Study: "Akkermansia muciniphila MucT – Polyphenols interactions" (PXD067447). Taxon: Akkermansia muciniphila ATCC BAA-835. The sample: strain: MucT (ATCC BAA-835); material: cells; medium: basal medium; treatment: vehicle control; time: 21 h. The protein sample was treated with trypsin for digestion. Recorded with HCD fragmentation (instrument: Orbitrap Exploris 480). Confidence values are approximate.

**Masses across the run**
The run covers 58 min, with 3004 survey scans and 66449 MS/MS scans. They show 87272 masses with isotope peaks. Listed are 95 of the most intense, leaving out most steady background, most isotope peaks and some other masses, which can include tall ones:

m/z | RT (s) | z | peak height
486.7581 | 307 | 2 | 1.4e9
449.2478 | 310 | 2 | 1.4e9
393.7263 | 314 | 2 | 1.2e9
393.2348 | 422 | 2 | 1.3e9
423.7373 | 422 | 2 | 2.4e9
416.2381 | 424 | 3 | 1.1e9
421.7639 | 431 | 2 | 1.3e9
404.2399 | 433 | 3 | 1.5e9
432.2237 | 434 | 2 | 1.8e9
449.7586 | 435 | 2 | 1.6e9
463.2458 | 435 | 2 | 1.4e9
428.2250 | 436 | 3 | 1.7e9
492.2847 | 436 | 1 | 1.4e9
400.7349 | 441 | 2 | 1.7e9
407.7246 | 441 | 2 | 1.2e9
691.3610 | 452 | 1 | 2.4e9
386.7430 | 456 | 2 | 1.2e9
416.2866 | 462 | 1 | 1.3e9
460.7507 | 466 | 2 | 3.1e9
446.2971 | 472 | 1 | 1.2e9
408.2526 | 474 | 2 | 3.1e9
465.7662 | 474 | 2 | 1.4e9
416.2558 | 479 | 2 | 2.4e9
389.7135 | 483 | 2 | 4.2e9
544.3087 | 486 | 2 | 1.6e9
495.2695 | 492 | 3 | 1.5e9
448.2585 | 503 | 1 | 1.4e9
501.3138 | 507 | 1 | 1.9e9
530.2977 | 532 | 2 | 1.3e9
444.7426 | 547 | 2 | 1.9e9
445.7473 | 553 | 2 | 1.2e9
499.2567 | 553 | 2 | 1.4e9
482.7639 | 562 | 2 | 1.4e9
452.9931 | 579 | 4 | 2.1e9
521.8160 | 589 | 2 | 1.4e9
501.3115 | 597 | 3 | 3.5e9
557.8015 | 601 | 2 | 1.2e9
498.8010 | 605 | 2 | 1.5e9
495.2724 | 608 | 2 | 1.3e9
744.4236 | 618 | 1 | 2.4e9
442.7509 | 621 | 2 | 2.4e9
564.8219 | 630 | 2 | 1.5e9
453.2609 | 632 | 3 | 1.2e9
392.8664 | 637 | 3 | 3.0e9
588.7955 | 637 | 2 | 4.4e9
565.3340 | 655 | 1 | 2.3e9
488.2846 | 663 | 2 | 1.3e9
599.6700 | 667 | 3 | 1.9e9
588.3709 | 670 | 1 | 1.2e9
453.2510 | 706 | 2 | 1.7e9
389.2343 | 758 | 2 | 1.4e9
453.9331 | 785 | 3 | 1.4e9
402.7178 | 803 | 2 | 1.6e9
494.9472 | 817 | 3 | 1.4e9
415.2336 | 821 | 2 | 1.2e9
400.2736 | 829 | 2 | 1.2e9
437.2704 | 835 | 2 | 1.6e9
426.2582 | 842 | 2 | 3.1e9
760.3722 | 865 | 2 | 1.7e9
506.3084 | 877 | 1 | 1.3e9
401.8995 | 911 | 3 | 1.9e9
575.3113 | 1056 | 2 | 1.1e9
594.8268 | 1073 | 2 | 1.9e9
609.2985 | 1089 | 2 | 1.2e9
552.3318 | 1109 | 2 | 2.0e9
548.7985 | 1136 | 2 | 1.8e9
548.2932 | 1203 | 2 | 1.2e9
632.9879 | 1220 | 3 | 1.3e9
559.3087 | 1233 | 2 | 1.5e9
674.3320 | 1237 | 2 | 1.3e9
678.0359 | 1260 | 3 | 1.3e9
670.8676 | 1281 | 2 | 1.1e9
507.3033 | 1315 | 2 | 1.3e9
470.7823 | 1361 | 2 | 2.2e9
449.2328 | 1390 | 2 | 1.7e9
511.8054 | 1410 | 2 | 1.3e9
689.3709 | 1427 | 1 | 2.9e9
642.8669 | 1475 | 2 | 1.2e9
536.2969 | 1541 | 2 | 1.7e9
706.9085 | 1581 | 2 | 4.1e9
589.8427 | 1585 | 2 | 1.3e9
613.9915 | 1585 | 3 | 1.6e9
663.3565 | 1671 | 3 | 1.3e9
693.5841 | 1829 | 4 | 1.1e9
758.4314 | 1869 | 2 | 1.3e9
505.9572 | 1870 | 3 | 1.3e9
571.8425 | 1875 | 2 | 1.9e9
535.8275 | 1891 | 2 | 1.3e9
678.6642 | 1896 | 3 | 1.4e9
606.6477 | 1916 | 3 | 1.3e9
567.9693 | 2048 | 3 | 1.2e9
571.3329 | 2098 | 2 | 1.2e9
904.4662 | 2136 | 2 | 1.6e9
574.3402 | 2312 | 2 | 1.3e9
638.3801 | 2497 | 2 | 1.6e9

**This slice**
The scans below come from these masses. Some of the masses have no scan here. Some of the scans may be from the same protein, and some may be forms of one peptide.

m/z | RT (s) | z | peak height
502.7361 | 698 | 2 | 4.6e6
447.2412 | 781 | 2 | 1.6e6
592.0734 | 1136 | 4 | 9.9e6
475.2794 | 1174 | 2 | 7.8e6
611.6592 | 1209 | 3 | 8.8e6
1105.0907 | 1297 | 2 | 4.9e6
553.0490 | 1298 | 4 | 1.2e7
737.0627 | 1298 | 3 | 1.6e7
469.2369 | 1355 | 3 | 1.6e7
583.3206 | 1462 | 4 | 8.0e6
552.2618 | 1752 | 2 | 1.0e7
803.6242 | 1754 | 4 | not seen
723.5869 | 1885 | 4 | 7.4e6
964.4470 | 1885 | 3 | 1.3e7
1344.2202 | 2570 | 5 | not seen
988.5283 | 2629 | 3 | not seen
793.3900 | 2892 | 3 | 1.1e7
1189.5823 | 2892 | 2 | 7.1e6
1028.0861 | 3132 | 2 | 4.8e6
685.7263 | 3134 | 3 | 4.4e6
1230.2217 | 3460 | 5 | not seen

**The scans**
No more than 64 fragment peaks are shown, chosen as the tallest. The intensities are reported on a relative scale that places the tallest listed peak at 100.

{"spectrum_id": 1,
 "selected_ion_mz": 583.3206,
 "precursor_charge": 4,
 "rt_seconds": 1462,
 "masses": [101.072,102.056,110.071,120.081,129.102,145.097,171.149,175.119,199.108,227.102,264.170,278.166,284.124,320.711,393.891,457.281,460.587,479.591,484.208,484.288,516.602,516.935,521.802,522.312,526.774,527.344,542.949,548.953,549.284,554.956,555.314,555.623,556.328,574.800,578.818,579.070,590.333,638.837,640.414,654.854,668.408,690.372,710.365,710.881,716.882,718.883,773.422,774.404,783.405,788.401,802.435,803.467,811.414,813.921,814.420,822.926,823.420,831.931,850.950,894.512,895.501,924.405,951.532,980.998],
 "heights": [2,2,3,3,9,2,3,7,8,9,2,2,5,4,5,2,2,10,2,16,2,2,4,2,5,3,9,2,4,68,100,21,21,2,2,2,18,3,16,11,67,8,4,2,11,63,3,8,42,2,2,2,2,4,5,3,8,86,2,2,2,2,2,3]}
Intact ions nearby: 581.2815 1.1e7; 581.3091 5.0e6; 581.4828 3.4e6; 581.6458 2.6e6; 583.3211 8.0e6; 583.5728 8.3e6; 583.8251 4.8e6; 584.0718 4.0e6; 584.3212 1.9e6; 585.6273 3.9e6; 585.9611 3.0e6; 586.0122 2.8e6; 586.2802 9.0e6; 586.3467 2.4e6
Candidate peptides:
1) VRIDAIPEGAEHEQIREIVR (confidence 99%)
From: HlyC/CorC family transporter (Amuc_0380, B2UNA7)
Peak identities: imm Q (101.072), imm E (102.056), imm H (110.071), b2-17^2 (120.081), y1 (175.119), internal PE-28 (199.108), internal PE (227.102), b5^2 (278.166), internal PEG (284.124), y9^3 (393.891), y7^2 (457.281), y11^3 (460.587), y12^3 (479.591), b4 (484.288), y8^2 (521.802), y14^3 (554.956), parent-18^4 (578.818), parent-18^4 iso1 (579.070), y9^2 (590.333), a6 (640.414), y10^2 (654.854), b6 (668.408), y11^2 (690.372), y12-17^2 (710.365), y12^2 (718.883), y13-18^2 (774.404), y13^2 (783.405), y14-18^2 (822.926), y14-17^2 (823.420), y14^2 (831.931), b8 (894.512), b9 (951.532)

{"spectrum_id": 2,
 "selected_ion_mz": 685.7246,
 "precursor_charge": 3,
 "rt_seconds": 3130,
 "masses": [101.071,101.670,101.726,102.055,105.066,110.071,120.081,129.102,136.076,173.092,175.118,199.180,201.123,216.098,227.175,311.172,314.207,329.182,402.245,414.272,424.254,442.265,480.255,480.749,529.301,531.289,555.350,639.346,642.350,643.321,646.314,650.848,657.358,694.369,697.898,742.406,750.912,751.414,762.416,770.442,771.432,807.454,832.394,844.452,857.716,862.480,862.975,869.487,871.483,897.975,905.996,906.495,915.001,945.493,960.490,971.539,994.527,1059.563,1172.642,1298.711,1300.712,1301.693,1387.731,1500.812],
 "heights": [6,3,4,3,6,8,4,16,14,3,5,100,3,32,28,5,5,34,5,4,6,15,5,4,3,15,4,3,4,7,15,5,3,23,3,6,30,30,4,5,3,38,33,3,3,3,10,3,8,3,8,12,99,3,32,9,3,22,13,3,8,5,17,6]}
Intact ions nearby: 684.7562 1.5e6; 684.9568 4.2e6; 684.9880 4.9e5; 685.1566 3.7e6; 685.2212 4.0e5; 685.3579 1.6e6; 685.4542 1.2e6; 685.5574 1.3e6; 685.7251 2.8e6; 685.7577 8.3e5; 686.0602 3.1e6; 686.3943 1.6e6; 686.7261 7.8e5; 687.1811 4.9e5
Candidate peptides:
1) LISQLLSQLVKWDELNR (confidence 99%)
From: Methanolan biosynthesis EpsI domain-containing protein (Amuc_1469, B2UL18)
Peak identities: imm Q (101.071), imm E (102.055), y1 (175.118), a2 (199.180), internal IS (201.123), internal SQ (216.098), b2 (227.175), internal ISQ-18 (311.172), b3 (314.207), internal ISQ (329.182), y3 (402.245), a4 (414.272), b4-18 (424.254), b4 (442.265), y7^2 (480.749), y4 (531.289), b5 (555.350), y5 (646.314), y10^2 (650.848), y11^2 (694.369), y12^2 (750.912), y12^2 iso1 (751.414), y13^2 (807.454), y6 (832.394), y14-18^2 (862.480), y14-17^2 (862.975), y14^2 (871.483), y15-18^2 (905.996), y15-18^2 iso1 (906.495), y15^2 (915.001), y7 (960.490), y16^2 (971.539), y8 (1059.563), y9 (1172.642), y10 (1300.712), y11 (1387.731), y12 (1500.812)

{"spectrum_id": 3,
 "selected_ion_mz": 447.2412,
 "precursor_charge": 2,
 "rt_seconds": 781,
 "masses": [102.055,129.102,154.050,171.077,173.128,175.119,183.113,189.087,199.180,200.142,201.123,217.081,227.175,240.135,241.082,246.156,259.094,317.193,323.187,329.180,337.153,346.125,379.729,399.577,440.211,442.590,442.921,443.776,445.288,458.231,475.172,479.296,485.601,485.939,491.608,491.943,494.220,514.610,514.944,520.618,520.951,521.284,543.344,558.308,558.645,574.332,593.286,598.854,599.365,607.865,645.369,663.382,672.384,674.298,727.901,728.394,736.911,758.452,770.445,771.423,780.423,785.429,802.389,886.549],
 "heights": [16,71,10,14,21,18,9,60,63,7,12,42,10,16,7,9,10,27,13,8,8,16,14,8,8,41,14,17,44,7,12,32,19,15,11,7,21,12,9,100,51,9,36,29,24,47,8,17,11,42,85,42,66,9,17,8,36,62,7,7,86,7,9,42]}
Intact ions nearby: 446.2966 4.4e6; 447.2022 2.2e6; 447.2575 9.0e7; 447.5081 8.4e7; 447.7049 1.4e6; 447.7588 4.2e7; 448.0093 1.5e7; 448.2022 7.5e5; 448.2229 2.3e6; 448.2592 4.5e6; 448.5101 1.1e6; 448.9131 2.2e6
Candidate peptides: no reliable match
Several fragments fit a peptide of similar m/z: ILSEEEKAKLAEKAAR (4+), giving y1 (175.119), b2 (227.175), y2 (246.156), y3 (317.193), y4 (445.288), y5 (574.332), y6 (645.369), y7 (758.452), y8 (886.549)

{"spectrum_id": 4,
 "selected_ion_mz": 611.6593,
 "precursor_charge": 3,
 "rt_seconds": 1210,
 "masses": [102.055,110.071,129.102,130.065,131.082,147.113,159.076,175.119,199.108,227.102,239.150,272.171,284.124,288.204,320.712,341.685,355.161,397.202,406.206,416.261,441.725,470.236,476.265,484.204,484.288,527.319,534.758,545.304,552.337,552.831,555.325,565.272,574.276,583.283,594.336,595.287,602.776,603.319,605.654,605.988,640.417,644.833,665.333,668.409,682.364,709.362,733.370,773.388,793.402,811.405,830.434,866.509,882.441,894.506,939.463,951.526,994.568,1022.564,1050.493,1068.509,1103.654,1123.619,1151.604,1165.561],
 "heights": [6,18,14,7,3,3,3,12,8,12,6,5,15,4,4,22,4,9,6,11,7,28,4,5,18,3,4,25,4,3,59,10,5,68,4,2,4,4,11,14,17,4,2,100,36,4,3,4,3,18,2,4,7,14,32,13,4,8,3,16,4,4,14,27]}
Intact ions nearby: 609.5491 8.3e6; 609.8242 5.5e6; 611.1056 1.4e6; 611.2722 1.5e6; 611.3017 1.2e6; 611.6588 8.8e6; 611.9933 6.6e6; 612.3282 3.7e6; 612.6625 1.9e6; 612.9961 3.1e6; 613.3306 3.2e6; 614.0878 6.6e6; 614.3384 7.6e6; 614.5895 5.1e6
Compared with scan 1, this peptide measures about 497.30 Da lighter. Shared peaks include that scan's b4, b6, b8, b9 and y1. Moved by the same mass, divided by the ion's charge: that scan's y9^2 to 341.685 (y5^2 here), y10^2 to 406.206 (y6^2 here), y11^2 to 441.725 (y7^2 here), y12^2 to 470.236 (y8^2 here), y13^2 to 534.758 (y9^2 here).
Candidate peptides:
1) VRIDAIPEGAEHEQIR (confidence 99%)
From: HlyC/CorC family transporter (Amuc_0380, B2UNA7)
Peak identities: imm E (102.055), imm H (110.071), y1 (175.119), internal PE-28 (199.108), internal PE (227.102), b2-17 (239.150), internal PEG (284.124), y2 (288.204), y5^2 (341.685), internal PEGA (355.161), y6-18^2 (397.202), y6^2 (406.206), y3 (416.261), y7^2 (441.725), y8^2 (470.236), b9^2 (476.265), internal PEGAE (484.204), b4 (484.288), y9^2 (534.758), y4 (545.304), b5 (555.325), y10-18^2 (574.276), y10^2 (583.283), parent-18^3 (605.654), parent-17^3 (605.988), a6 (640.417), b12^2 (644.833), y5-17 (665.333), b6 (668.409), y5 (682.364), b13^2 (709.362), b14^2 (773.388), y6-18 (793.402), y6 (811.405), a8 (866.509), y7 (882.441), b8 (894.506), y8 (939.463), b9 (951.526), a10 (994.568), b10 (1022.564), y9-18 (1050.493), y9 (1068.509), b11 (1151.604), y10 (1165.561)

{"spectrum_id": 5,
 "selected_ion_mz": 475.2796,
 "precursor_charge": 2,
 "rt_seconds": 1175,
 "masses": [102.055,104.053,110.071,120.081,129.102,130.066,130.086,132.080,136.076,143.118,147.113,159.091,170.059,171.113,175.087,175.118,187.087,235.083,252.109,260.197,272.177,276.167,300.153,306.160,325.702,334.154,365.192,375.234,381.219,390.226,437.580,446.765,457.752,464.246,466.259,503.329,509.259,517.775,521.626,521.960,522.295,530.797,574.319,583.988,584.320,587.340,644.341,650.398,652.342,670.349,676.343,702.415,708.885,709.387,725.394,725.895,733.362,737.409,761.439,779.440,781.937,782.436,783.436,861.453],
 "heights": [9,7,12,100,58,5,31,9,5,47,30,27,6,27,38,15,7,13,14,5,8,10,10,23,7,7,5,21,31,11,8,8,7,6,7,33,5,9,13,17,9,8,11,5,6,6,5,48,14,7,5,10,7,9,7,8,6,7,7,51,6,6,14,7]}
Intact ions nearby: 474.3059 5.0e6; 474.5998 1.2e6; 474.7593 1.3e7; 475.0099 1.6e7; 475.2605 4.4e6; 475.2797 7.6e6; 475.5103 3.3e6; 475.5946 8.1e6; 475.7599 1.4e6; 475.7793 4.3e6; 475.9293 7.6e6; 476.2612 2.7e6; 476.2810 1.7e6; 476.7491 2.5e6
Candidate peptides:
1) GLEFKVTR (confidence 99%)
From: HlyC/CorC family transporter (Amuc_0380, B2UNA7)
Peak identities: imm E (102.055), imm F (120.081), a2 (143.118), b2 (171.113), y1 (175.118), y2 (276.167), b3 (300.153), y5^2 (325.702), y3 (375.234), y6-18^2 (381.219), y6^2 (390.226), y7^2 (446.765), y4 (503.329), y5 (650.398), y6 (779.440)

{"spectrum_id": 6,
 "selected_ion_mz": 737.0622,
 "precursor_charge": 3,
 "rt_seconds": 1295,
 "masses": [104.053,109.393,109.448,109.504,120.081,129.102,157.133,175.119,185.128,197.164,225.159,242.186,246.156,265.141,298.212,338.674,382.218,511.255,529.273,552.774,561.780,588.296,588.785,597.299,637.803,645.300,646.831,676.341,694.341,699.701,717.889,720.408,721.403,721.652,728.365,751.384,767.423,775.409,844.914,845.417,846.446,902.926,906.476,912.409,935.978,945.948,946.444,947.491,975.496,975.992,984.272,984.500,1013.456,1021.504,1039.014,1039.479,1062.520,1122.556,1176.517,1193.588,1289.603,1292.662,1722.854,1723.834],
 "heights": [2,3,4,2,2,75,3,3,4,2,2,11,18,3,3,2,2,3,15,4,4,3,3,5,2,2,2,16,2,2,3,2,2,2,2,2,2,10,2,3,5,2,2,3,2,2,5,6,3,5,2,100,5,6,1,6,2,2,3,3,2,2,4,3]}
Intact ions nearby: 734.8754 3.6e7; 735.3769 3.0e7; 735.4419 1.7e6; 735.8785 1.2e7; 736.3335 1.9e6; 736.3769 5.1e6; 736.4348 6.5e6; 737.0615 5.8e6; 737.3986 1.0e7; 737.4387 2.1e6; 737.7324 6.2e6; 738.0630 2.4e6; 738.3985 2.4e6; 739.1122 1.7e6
Candidate peptides:
1) LKPGARPLAGGEDTAVFPADAR (confidence 90%)
From: Phosphatidylserine decarboxylase-related (Amuc_1652, B2UM27)
Peak identities: imm F (120.081), internal LA-28 (157.133), y1 (175.119), internal LA (185.128), b2-17 (225.159), b2 (242.186), y2 (246.156), y5^2 (265.141), y6^2 (338.674), internal PGAR (382.218), y5 (529.273), y6 (676.341), b15^2 (717.889), b16^2 (767.423), y7 (775.409), y8 (846.446), y19^2 (935.978), y9 (947.491), y20-18^2 (975.496), y20-17^2 (975.992), y20^2 (984.500), y10 (1062.520)

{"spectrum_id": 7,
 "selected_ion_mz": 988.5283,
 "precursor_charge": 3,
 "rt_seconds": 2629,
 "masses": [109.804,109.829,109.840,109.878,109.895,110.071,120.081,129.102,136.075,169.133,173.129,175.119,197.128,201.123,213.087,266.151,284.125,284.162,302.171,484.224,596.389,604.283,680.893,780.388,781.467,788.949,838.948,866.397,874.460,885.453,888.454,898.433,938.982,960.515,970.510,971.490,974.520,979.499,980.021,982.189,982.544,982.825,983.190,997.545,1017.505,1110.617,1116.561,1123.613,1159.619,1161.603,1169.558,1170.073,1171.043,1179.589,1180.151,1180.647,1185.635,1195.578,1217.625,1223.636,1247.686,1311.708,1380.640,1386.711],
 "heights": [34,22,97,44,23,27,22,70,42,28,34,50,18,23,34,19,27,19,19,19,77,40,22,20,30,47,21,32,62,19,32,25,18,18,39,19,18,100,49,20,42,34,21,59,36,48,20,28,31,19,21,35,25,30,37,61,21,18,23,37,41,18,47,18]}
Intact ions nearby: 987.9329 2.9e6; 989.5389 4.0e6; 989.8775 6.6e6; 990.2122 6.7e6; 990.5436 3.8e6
Candidate peptides:
1) GQRFDLPSLLGSDTLAERYAAGAVVLSR as its M+1 isotope (confidence 60%)
From: Phosphatidylserine decarboxylase-related (Amuc_1652, B2UM27), if the peptide is right
Peak identities: imm F (120.081), imm Y (136.075), y1 (175.119), b5 (604.283), y15^2 (788.949), b18-17^2 (970.510), parent-18^3 (982.189), y22^2 (1123.613), y23^2 (1180.151), y23^2 iso1 (1180.647), b13 (1386.711)

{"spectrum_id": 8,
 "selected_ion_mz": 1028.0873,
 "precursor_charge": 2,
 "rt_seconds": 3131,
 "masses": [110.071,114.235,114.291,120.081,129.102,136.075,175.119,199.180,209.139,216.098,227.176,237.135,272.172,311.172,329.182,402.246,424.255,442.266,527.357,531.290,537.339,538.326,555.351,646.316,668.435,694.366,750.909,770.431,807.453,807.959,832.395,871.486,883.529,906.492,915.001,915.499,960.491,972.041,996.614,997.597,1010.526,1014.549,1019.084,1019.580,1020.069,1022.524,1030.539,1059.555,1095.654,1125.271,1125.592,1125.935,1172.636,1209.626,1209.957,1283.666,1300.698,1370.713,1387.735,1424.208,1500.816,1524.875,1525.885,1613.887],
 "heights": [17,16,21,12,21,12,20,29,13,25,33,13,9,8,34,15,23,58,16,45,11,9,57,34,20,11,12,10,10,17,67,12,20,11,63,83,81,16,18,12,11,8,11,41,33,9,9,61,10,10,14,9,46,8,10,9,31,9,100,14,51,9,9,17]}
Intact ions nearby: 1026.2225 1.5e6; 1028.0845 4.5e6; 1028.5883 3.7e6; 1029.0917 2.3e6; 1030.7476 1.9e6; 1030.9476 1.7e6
The same neutral mass as scan 2, at another charge and at about the same time. Recurring here: scan 2's y10, y11, y11^2, y12, y12^2, y13^2, y14^2 and y15^2.
Candidate peptides:
1) LISQLLSQLVKWDELNR (confidence 99%)
From: Methanolan biosynthesis EpsI domain-containing protein (Amuc_1469, B2UL18)
Peak identities: y1 (175.119), a2 (199.180), internal SQ (216.098), b2 (227.176), internal ISQ-18 (311.172), internal ISQ (329.182), y3 (402.246), b4-18 (424.255), b4 (442.266), a5 (527.357), y4 (531.290), b5-18 (537.339), b5-17 (538.326), b5 (555.351), y5 (646.316), b6 (668.435), y11^2 (694.366), y12^2 (750.909), y13^2 (807.453), y13^2 iso1 (807.959), y6 (832.395), y14^2 (871.486), b8 (883.529), y15-17^2 (906.492), y15^2 (915.001), y15^2 iso1 (915.499), y7 (960.491), b9 (996.614), parent-18^2 (1019.084), parent-17^2 (1019.580), y8 (1059.555), y9 (1172.636), y10-17 (1283.666), y10 (1300.698), y11-17 (1370.713), y11 (1387.735), y12 (1500.816), b13 (1524.875), b13 iso1 (1525.885), y13 (1613.887)

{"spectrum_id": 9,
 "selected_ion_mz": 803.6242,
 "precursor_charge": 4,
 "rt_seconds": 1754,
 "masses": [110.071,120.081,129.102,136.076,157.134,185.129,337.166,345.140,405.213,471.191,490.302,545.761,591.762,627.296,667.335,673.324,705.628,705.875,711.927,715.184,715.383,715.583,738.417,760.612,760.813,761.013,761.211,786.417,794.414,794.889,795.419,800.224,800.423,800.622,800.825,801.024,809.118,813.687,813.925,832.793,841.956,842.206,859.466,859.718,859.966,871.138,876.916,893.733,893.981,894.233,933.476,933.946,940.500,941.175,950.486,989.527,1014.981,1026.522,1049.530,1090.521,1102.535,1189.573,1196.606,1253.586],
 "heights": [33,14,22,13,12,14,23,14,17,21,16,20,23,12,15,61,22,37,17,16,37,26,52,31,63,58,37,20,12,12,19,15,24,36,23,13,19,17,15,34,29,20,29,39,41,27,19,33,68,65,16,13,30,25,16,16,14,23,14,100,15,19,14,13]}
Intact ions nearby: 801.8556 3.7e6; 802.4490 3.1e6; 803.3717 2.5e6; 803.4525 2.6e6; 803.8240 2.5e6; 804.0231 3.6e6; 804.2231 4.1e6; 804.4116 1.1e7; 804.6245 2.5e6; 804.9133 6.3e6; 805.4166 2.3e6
Candidate peptides:
1) SHYHSAEELQYIIEESHENGALPQESGR as its M+1 isotope (confidence 55%)
From: HlyC/CorC family transporter (Amuc_0380, B2UNA7), if the peptide is right
Peak identities: imm H (110.071), imm Y (136.076), y6^2 (337.166), b8^2 (471.191), b10^2 (591.762), y6 (673.324), y7 (786.417), y16^2 (876.916), y18^2 (1014.981)

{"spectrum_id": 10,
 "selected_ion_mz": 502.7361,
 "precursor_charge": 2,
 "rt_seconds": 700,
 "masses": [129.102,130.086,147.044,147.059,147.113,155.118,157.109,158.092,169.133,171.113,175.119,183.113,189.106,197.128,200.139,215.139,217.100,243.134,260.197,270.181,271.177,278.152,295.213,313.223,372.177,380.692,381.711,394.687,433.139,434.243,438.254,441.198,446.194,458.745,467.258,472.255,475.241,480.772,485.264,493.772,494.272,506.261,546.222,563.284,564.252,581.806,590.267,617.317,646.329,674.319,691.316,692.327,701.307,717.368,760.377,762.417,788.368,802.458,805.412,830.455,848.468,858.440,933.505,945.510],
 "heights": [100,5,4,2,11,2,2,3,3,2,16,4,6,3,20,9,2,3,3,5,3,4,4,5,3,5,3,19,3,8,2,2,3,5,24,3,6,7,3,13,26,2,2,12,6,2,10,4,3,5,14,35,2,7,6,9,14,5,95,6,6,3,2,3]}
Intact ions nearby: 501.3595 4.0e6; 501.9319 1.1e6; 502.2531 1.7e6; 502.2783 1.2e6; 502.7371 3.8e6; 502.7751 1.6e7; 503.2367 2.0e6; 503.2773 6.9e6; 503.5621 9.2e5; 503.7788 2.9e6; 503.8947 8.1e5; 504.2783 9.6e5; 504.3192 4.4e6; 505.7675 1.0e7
Candidate peptides:
1) LCPTDYHR (confidence 99%)
From: Phosphatidylserine decarboxylase-related (Amuc_1652, B2UM27)
Peak identities: y1-18 (157.109), y1-17 (158.092), y1 (175.119), a2 (189.106), b2 (217.100), y6^2 (394.687), y7^2 (446.194), y3 (475.241), y4 (590.267), y5 (691.316), y6 (788.368)

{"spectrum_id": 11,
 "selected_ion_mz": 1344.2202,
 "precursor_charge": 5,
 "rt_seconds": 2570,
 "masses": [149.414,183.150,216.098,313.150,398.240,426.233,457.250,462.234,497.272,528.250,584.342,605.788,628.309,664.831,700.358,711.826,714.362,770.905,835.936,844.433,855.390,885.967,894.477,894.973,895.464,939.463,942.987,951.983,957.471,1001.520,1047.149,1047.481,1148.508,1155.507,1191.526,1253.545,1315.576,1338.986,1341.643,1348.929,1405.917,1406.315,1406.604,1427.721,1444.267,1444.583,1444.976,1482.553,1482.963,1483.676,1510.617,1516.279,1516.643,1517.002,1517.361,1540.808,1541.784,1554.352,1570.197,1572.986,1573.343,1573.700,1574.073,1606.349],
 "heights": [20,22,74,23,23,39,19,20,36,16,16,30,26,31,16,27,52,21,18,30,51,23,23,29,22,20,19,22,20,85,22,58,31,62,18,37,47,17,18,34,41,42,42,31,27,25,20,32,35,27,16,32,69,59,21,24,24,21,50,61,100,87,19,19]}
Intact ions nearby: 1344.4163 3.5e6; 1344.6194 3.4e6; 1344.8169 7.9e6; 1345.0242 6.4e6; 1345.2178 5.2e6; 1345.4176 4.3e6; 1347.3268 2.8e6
Candidate peptides: unassigned

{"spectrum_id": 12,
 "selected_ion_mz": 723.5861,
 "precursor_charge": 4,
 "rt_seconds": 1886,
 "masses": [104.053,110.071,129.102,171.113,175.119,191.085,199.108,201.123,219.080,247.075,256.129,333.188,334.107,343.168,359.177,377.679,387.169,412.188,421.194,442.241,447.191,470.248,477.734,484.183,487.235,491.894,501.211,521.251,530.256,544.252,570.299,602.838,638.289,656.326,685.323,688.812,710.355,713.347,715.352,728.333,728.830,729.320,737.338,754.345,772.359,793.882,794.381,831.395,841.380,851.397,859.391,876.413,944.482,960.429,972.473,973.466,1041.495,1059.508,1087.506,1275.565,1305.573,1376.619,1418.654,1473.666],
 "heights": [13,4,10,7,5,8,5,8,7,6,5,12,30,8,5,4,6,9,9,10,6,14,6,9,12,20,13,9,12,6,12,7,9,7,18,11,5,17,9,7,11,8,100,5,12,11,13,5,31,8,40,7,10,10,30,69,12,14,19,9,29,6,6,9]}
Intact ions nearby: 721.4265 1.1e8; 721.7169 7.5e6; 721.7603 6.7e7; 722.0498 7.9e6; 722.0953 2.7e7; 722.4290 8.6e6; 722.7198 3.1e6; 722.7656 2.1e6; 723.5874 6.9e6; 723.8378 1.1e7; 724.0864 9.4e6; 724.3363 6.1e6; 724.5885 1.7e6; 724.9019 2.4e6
Candidate peptides:
1) RGEVQDSSISMDLPTGMNPYGWHGTR (confidence 99%)
From: Methanolan biosynthesis EpsI domain-containing protein (Amuc_1469, B2UL18)
Peak identities: imm M (104.053), imm H (110.071), internal PT-28 (171.113), y1 (175.119), internal SM-28 (191.085), internal PT (199.108), internal SI (201.123), internal SM (219.080), internal MD (247.075), internal PTG (256.129), y3 (333.188), internal SMD (334.107), b3 (343.168), b7-18^2 (377.679), internal PTGM (387.169), b8-18^2 (421.194), b4 (442.241), internal ISMD (447.191), y4 (470.248), b9-18^2 (477.734), y8^2 (487.235), y13^3 (491.894), internal PTGMN (501.211), b10-18^2 (521.251), b10^2 (530.256), y9^2 (544.252), b5 (570.299), y11^2 (638.289), y5 (656.326), b6 (685.323), y12^2 (688.812), y6 (713.347), y13-18^2 (728.333), y13-17^2 (728.830), y13^2 (737.338), b7-18 (754.345), b7 (772.359), y14^2 (793.882), y14^2 iso1 (794.381), a8 (831.395), b8-18 (841.380), y15^2 (851.397), b8 (859.391), y7 (876.413), a9 (944.482), y17^2 (960.429), b9 (972.473), y8 (973.466), b10-18 (1041.495), b10 (1059.508), y9 (1087.506), y11 (1275.565), b12 (1305.573), y12 (1376.619), b13 (1418.654), y13 (1473.666)

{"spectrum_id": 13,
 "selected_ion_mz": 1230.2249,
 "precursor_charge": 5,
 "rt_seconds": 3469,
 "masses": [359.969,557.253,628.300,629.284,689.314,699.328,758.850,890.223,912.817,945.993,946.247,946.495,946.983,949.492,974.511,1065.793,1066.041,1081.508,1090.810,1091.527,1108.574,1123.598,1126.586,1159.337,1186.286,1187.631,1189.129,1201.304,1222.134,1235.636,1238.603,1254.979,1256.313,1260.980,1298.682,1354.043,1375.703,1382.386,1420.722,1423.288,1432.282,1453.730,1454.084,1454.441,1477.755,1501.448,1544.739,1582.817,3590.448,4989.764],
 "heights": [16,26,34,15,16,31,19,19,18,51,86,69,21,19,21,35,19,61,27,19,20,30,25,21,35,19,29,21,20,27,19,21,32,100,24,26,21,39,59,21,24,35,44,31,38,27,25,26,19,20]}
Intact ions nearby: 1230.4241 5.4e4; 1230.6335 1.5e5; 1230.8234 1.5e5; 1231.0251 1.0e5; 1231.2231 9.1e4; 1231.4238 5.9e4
Candidate peptides: unidentified

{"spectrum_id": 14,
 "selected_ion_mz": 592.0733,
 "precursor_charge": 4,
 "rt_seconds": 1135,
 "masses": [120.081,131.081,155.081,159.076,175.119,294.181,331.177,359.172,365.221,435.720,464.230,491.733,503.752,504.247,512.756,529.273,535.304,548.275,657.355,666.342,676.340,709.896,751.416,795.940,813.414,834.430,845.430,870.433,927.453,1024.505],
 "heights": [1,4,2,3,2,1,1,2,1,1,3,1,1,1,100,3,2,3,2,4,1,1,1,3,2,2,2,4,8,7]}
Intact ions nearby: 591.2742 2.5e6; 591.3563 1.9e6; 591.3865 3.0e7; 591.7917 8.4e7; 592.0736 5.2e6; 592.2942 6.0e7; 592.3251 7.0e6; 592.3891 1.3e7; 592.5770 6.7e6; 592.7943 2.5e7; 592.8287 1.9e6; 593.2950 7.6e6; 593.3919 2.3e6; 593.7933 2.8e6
Against scan 6, the neutral mass is about 156.10 Da heavier. Recurring here: scan 6's y1, y5 and y6. Shifted by that mass, divided by the ion's charge: that scan's b15^2 to 795.940 (b16^2 here).
Candidate peptides:
1) RLKPGARPLAGGEDTAVFPADAR (confidence 60%)
From: Phosphatidylserine decarboxylase-related (Amuc_1652, B2UM27), if the peptide is right
Peak identities: imm F (120.081), y1 (175.119), y5 (529.273), y6 (676.340), b14^2 (709.896), b15-18^2 (751.416), b16^2 (795.940), y19-17^2 (927.453)
Probable co-eluting peptide: SAPGGFMTMKR (2+), giving b2 (159.076), y4 (535.304), y5 (666.342), y6 (813.414), y7 (870.433), y9 (1024.505)

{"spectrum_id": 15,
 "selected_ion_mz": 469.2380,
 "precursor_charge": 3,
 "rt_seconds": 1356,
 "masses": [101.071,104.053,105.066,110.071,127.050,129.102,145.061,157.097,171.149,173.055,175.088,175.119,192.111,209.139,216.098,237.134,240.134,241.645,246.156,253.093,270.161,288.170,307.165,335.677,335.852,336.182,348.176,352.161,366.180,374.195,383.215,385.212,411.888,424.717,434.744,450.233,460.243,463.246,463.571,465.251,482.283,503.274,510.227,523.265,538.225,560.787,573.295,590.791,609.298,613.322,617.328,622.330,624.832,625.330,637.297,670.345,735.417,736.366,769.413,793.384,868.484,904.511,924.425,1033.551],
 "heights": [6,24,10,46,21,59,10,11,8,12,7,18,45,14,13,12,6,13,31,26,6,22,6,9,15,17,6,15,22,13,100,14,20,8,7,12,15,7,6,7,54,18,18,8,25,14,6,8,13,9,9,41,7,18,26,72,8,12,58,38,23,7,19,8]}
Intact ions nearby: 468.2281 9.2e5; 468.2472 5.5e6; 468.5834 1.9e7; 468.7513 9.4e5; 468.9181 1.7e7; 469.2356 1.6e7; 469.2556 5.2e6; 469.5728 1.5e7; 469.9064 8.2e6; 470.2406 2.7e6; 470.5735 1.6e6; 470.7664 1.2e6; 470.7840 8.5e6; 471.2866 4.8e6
Candidate peptides:
1) GDLDHVVGMVHAR (confidence 99%)
From: HlyC/CorC family transporter (Amuc_0380, B2UNA7)
Peak identities: imm M (104.053), imm H (110.071), internal VG-28 (129.102), a2 (145.061), internal VG (157.097), b2 (173.055), y1 (175.119), y3^2 (192.111), internal HV-28 (209.139), internal HV (237.134), y4^2 (241.645), y2 (246.156), internal DH (253.093), y5^2 (307.165), y6^2 (335.677), internal DHV (352.161), y10^3 (374.195), y3 (383.215), y7^2 (385.212), y11^3 (411.888), y8^2 (434.744), y12^3 (450.233), y4 (482.283), y9^2 (503.274), a5 (510.227), b5 (538.225), y10^2 (560.787), a6 (609.298), y5 (613.322), y11^2 (617.328), b6 (637.297), y6 (670.345), b7 (736.366), y7 (769.413), b8 (793.384), y8 (868.484), b9 (924.425)

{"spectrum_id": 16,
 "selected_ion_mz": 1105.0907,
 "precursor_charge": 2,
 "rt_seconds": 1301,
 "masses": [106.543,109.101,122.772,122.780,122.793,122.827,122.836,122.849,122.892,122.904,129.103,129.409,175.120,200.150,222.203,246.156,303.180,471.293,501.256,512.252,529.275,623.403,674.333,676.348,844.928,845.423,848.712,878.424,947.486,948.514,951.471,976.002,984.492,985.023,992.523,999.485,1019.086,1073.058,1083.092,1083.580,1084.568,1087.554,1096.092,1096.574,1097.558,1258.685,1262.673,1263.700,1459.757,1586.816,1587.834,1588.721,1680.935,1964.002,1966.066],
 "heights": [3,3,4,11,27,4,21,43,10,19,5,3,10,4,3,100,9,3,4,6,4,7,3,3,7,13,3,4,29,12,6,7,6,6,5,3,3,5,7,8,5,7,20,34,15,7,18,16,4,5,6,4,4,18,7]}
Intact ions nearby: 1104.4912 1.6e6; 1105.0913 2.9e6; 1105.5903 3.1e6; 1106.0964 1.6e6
The same neutral mass as scan 6, in a different charge state and at about the same time. Recurring here: that scan's y1, y2, y5, y6, y9 and y20^2.
Candidate peptides:
1) LKPGARPLAGGEDTAVFPADAR (confidence 90%)
From: Phosphatidylserine decarboxylase-related (Amuc_1652, B2UM27)
Peak identities: y1 (175.120), y2 (246.156), y5-17 (512.252), y5 (529.275), b6 (623.403), y6 (676.348), y9 (947.486), y20-17^2 (976.002), y20^2 (984.492), parent-18^2 (1096.092), parent-17^2 (1096.574), b13 (1262.673), b17 (1680.935), b20 (1964.002)

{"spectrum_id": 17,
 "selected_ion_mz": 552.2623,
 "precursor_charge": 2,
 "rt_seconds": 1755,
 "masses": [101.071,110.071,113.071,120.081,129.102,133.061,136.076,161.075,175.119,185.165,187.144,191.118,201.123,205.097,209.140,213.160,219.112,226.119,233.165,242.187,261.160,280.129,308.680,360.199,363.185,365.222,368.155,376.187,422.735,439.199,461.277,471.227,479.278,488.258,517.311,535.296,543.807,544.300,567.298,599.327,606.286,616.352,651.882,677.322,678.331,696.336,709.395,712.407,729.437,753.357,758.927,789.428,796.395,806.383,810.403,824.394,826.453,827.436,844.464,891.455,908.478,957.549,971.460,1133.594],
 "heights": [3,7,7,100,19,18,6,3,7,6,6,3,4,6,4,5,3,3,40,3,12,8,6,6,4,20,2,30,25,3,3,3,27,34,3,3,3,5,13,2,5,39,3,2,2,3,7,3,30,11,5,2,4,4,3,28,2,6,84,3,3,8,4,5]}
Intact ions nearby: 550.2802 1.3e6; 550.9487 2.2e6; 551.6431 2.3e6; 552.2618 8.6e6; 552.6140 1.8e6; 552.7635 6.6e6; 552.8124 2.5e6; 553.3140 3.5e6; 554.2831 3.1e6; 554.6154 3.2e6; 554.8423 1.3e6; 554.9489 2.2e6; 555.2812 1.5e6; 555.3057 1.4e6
Candidate peptides:
1) GAEKGYFAFGG (confidence 65%)
From: Phosphatidylserine decarboxylase-related (Amuc_1652, B2UM27), if the peptide is right
Peak identities: a2 (101.071), imm F (120.081), y2 (133.061), imm Y (136.076), y3 (280.129), internal GYFA (439.199), b6 (606.286), b7 (753.357), a8 (796.395), b8-18 (806.383), b8 (824.394), b9 (971.460)

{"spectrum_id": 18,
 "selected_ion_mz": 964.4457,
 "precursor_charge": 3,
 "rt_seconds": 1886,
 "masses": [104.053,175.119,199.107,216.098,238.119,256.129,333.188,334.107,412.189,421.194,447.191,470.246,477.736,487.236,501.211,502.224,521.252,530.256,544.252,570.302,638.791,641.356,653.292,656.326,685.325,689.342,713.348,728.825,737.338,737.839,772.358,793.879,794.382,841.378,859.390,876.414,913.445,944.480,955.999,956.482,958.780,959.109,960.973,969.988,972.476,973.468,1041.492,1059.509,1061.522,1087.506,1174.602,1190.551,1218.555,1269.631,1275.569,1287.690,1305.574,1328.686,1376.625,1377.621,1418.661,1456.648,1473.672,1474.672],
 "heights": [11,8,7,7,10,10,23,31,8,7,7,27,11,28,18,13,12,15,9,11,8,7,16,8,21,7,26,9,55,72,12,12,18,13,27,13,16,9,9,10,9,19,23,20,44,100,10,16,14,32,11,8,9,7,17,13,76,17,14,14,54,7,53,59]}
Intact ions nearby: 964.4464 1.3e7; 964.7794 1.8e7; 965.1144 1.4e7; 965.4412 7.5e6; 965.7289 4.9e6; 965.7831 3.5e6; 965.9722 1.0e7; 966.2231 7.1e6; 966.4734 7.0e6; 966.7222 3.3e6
Same neutral mass as scan 12, at another charge and at about the same time. The peaks in common include scan 12's y8^2, y9, y9^2, y11, y12, y13, y13^2 and y14^2.
Candidate peptides:
1) RGEVQDSSISMDLPTGMNPYGWHGTR (confidence 99%)
From: Methanolan biosynthesis EpsI domain-containing protein (Amuc_1469, B2UL18)
Peak identities: imm M (104.053), y1 (175.119), internal PT (199.107), internal PTG-18 (238.119), internal PTG (256.129), y3 (333.188), internal SMD (334.107), b8-18^2 (421.194), internal ISMD (447.191), y4 (470.246), b9-18^2 (477.736), y8^2 (487.236), internal PTGMN (501.211), b10-18^2 (521.252), b10^2 (530.256), y9^2 (544.252), b5 (570.302), b12^2 (653.292), y5 (656.326), b6 (685.325), y6 (713.348), y13-17^2 (728.825), y13^2 (737.338), y13^2 iso1 (737.839), b7 (772.358), y14^2 (793.879), y14^2 iso1 (794.382), b8-18 (841.378), b8 (859.390), y7 (876.414), a9 (944.480), b9 (972.476), y8 (973.468), b10-18 (1041.492), b10 (1059.509), y9 (1087.506), b11 (1190.551), y10 (1218.555), y11 (1275.569), b12 (1305.574), y12 (1376.625), y12 iso1 (1377.621), b13 (1418.661), y13-17 (1456.648), y13 (1473.672), y13 iso1 (1474.672)

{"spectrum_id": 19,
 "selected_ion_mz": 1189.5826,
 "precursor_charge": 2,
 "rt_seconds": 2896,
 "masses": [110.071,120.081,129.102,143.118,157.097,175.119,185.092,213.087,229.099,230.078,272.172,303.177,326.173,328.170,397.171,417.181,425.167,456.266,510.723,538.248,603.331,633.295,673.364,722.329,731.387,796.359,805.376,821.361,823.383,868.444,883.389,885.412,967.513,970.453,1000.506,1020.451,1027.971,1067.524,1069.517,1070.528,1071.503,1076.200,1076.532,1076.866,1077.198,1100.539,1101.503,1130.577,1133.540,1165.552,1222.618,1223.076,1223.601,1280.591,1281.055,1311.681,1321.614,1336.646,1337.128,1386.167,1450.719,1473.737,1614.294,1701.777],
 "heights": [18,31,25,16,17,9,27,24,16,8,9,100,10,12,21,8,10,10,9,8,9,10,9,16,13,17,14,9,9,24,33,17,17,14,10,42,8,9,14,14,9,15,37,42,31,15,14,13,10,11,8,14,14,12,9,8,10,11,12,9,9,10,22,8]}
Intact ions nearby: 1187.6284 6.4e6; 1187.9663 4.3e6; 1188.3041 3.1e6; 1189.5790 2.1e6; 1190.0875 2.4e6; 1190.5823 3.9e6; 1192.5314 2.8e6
Candidate peptides:
1) IMDGLFDLDDLYVHQVMTPR (confidence 99%)
From: HlyC/CorC family transporter (Amuc_0380, B2UNA7)
Peak identities: imm H (110.071), imm F (120.081), y1 (175.119), y2 (272.172), b4 (417.181), y5 (603.331), y6 (731.387), y7 (868.444), y8 (967.513), y18^2 (1067.524), y9 (1130.577), y12 (1473.737)

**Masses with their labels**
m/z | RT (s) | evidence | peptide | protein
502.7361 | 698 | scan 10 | LCPTDYHR | Phosphatidylserine decarboxylase-related (B2UM27)
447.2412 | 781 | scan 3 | unassigned | -
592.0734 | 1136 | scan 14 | RLKPGARPLAGGEDTAVFPADAR (uncertain) | Phosphatidylserine decarboxylase-related (B2UM27), if the peptide is right
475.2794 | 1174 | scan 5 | GLEFKVTR | HlyC/CorC family transporter (B2UNA7)
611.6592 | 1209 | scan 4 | VRIDAIPEGAEHEQIR | HlyC/CorC family transporter (B2UNA7)
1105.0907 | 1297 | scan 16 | LKPGARPLAGGEDTAVFPADAR | Phosphatidylserine decarboxylase-related (B2UM27)
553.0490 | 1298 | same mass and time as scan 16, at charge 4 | LKPGARPLAGGEDTAVFPADAR | Phosphatidylserine decarboxylase-related (B2UM27)
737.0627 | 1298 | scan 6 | LKPGARPLAGGEDTAVFPADAR | Phosphatidylserine decarboxylase-related (B2UM27)
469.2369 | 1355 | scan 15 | GDLDHVVGMVHAR | HlyC/CorC family transporter (B2UNA7)
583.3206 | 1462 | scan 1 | VRIDAIPEGAEHEQIREIVR | HlyC/CorC family transporter (B2UNA7)
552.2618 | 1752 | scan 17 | GAEKGYFAFGG (uncertain) | Phosphatidylserine decarboxylase-related (B2UM27), if the peptide is right
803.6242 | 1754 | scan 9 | SHYHSAEELQYIIEESHENGALPQESGR as its M+1 isotope (uncertain) | HlyC/CorC family transporter (B2UNA7), if the peptide is right
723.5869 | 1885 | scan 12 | RGEVQDSSISMDLPTGMNPYGWHGTR | Methanolan biosynthesis EpsI domain-containing protein (B2UL18)
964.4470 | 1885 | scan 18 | RGEVQDSSISMDLPTGMNPYGWHGTR | Methanolan biosynthesis EpsI domain-containing protein (B2UL18)
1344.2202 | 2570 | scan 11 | unassigned | -
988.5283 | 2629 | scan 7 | GQRFDLPSLLGSDTLAERYAAGAVVLSR as its M+1 isotope (uncertain) | Phosphatidylserine decarboxylase-related (B2UM27), if the peptide is right
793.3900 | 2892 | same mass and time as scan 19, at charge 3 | IMDGLFDLDDLYVHQVMTPR | HlyC/CorC family transporter (B2UNA7)
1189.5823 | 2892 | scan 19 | IMDGLFDLDDLYVHQVMTPR | HlyC/CorC family transporter (B2UNA7)
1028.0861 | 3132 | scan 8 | LISQLLSQLVKWDELNR | Methanolan biosynthesis EpsI domain-containing protein (B2UL18)
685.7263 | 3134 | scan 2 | LISQLLSQLVKWDELNR | Methanolan biosynthesis EpsI domain-containing protein (B2UL18)
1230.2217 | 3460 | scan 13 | unassigned | -

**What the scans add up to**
- Scans 1, 4, 5, 15 and 19: 5 peptides of HlyC/CorC family transporter (Amuc_0380, B2UNA7). These scans cover residues 206-245, 257-269 and 407-414 of its 441 residues. Scan 9 may belong here too.
- Scans 2, 8, 12 and 18: 2 peptides of Methanolan biosynthesis EpsI domain-containing protein (Amuc_1469, B2UL18). These scans cover residues 28-53 and 224-240 of its 240 residues.
- Scans 6, 10 and 16: 2 peptides of Phosphatidylserine decarboxylase-related (Amuc_1652, B2UM27). These scans cover residues 96-117 and 162-169 of its 298 residues. Scans 7, 14 and 17 may belong here too.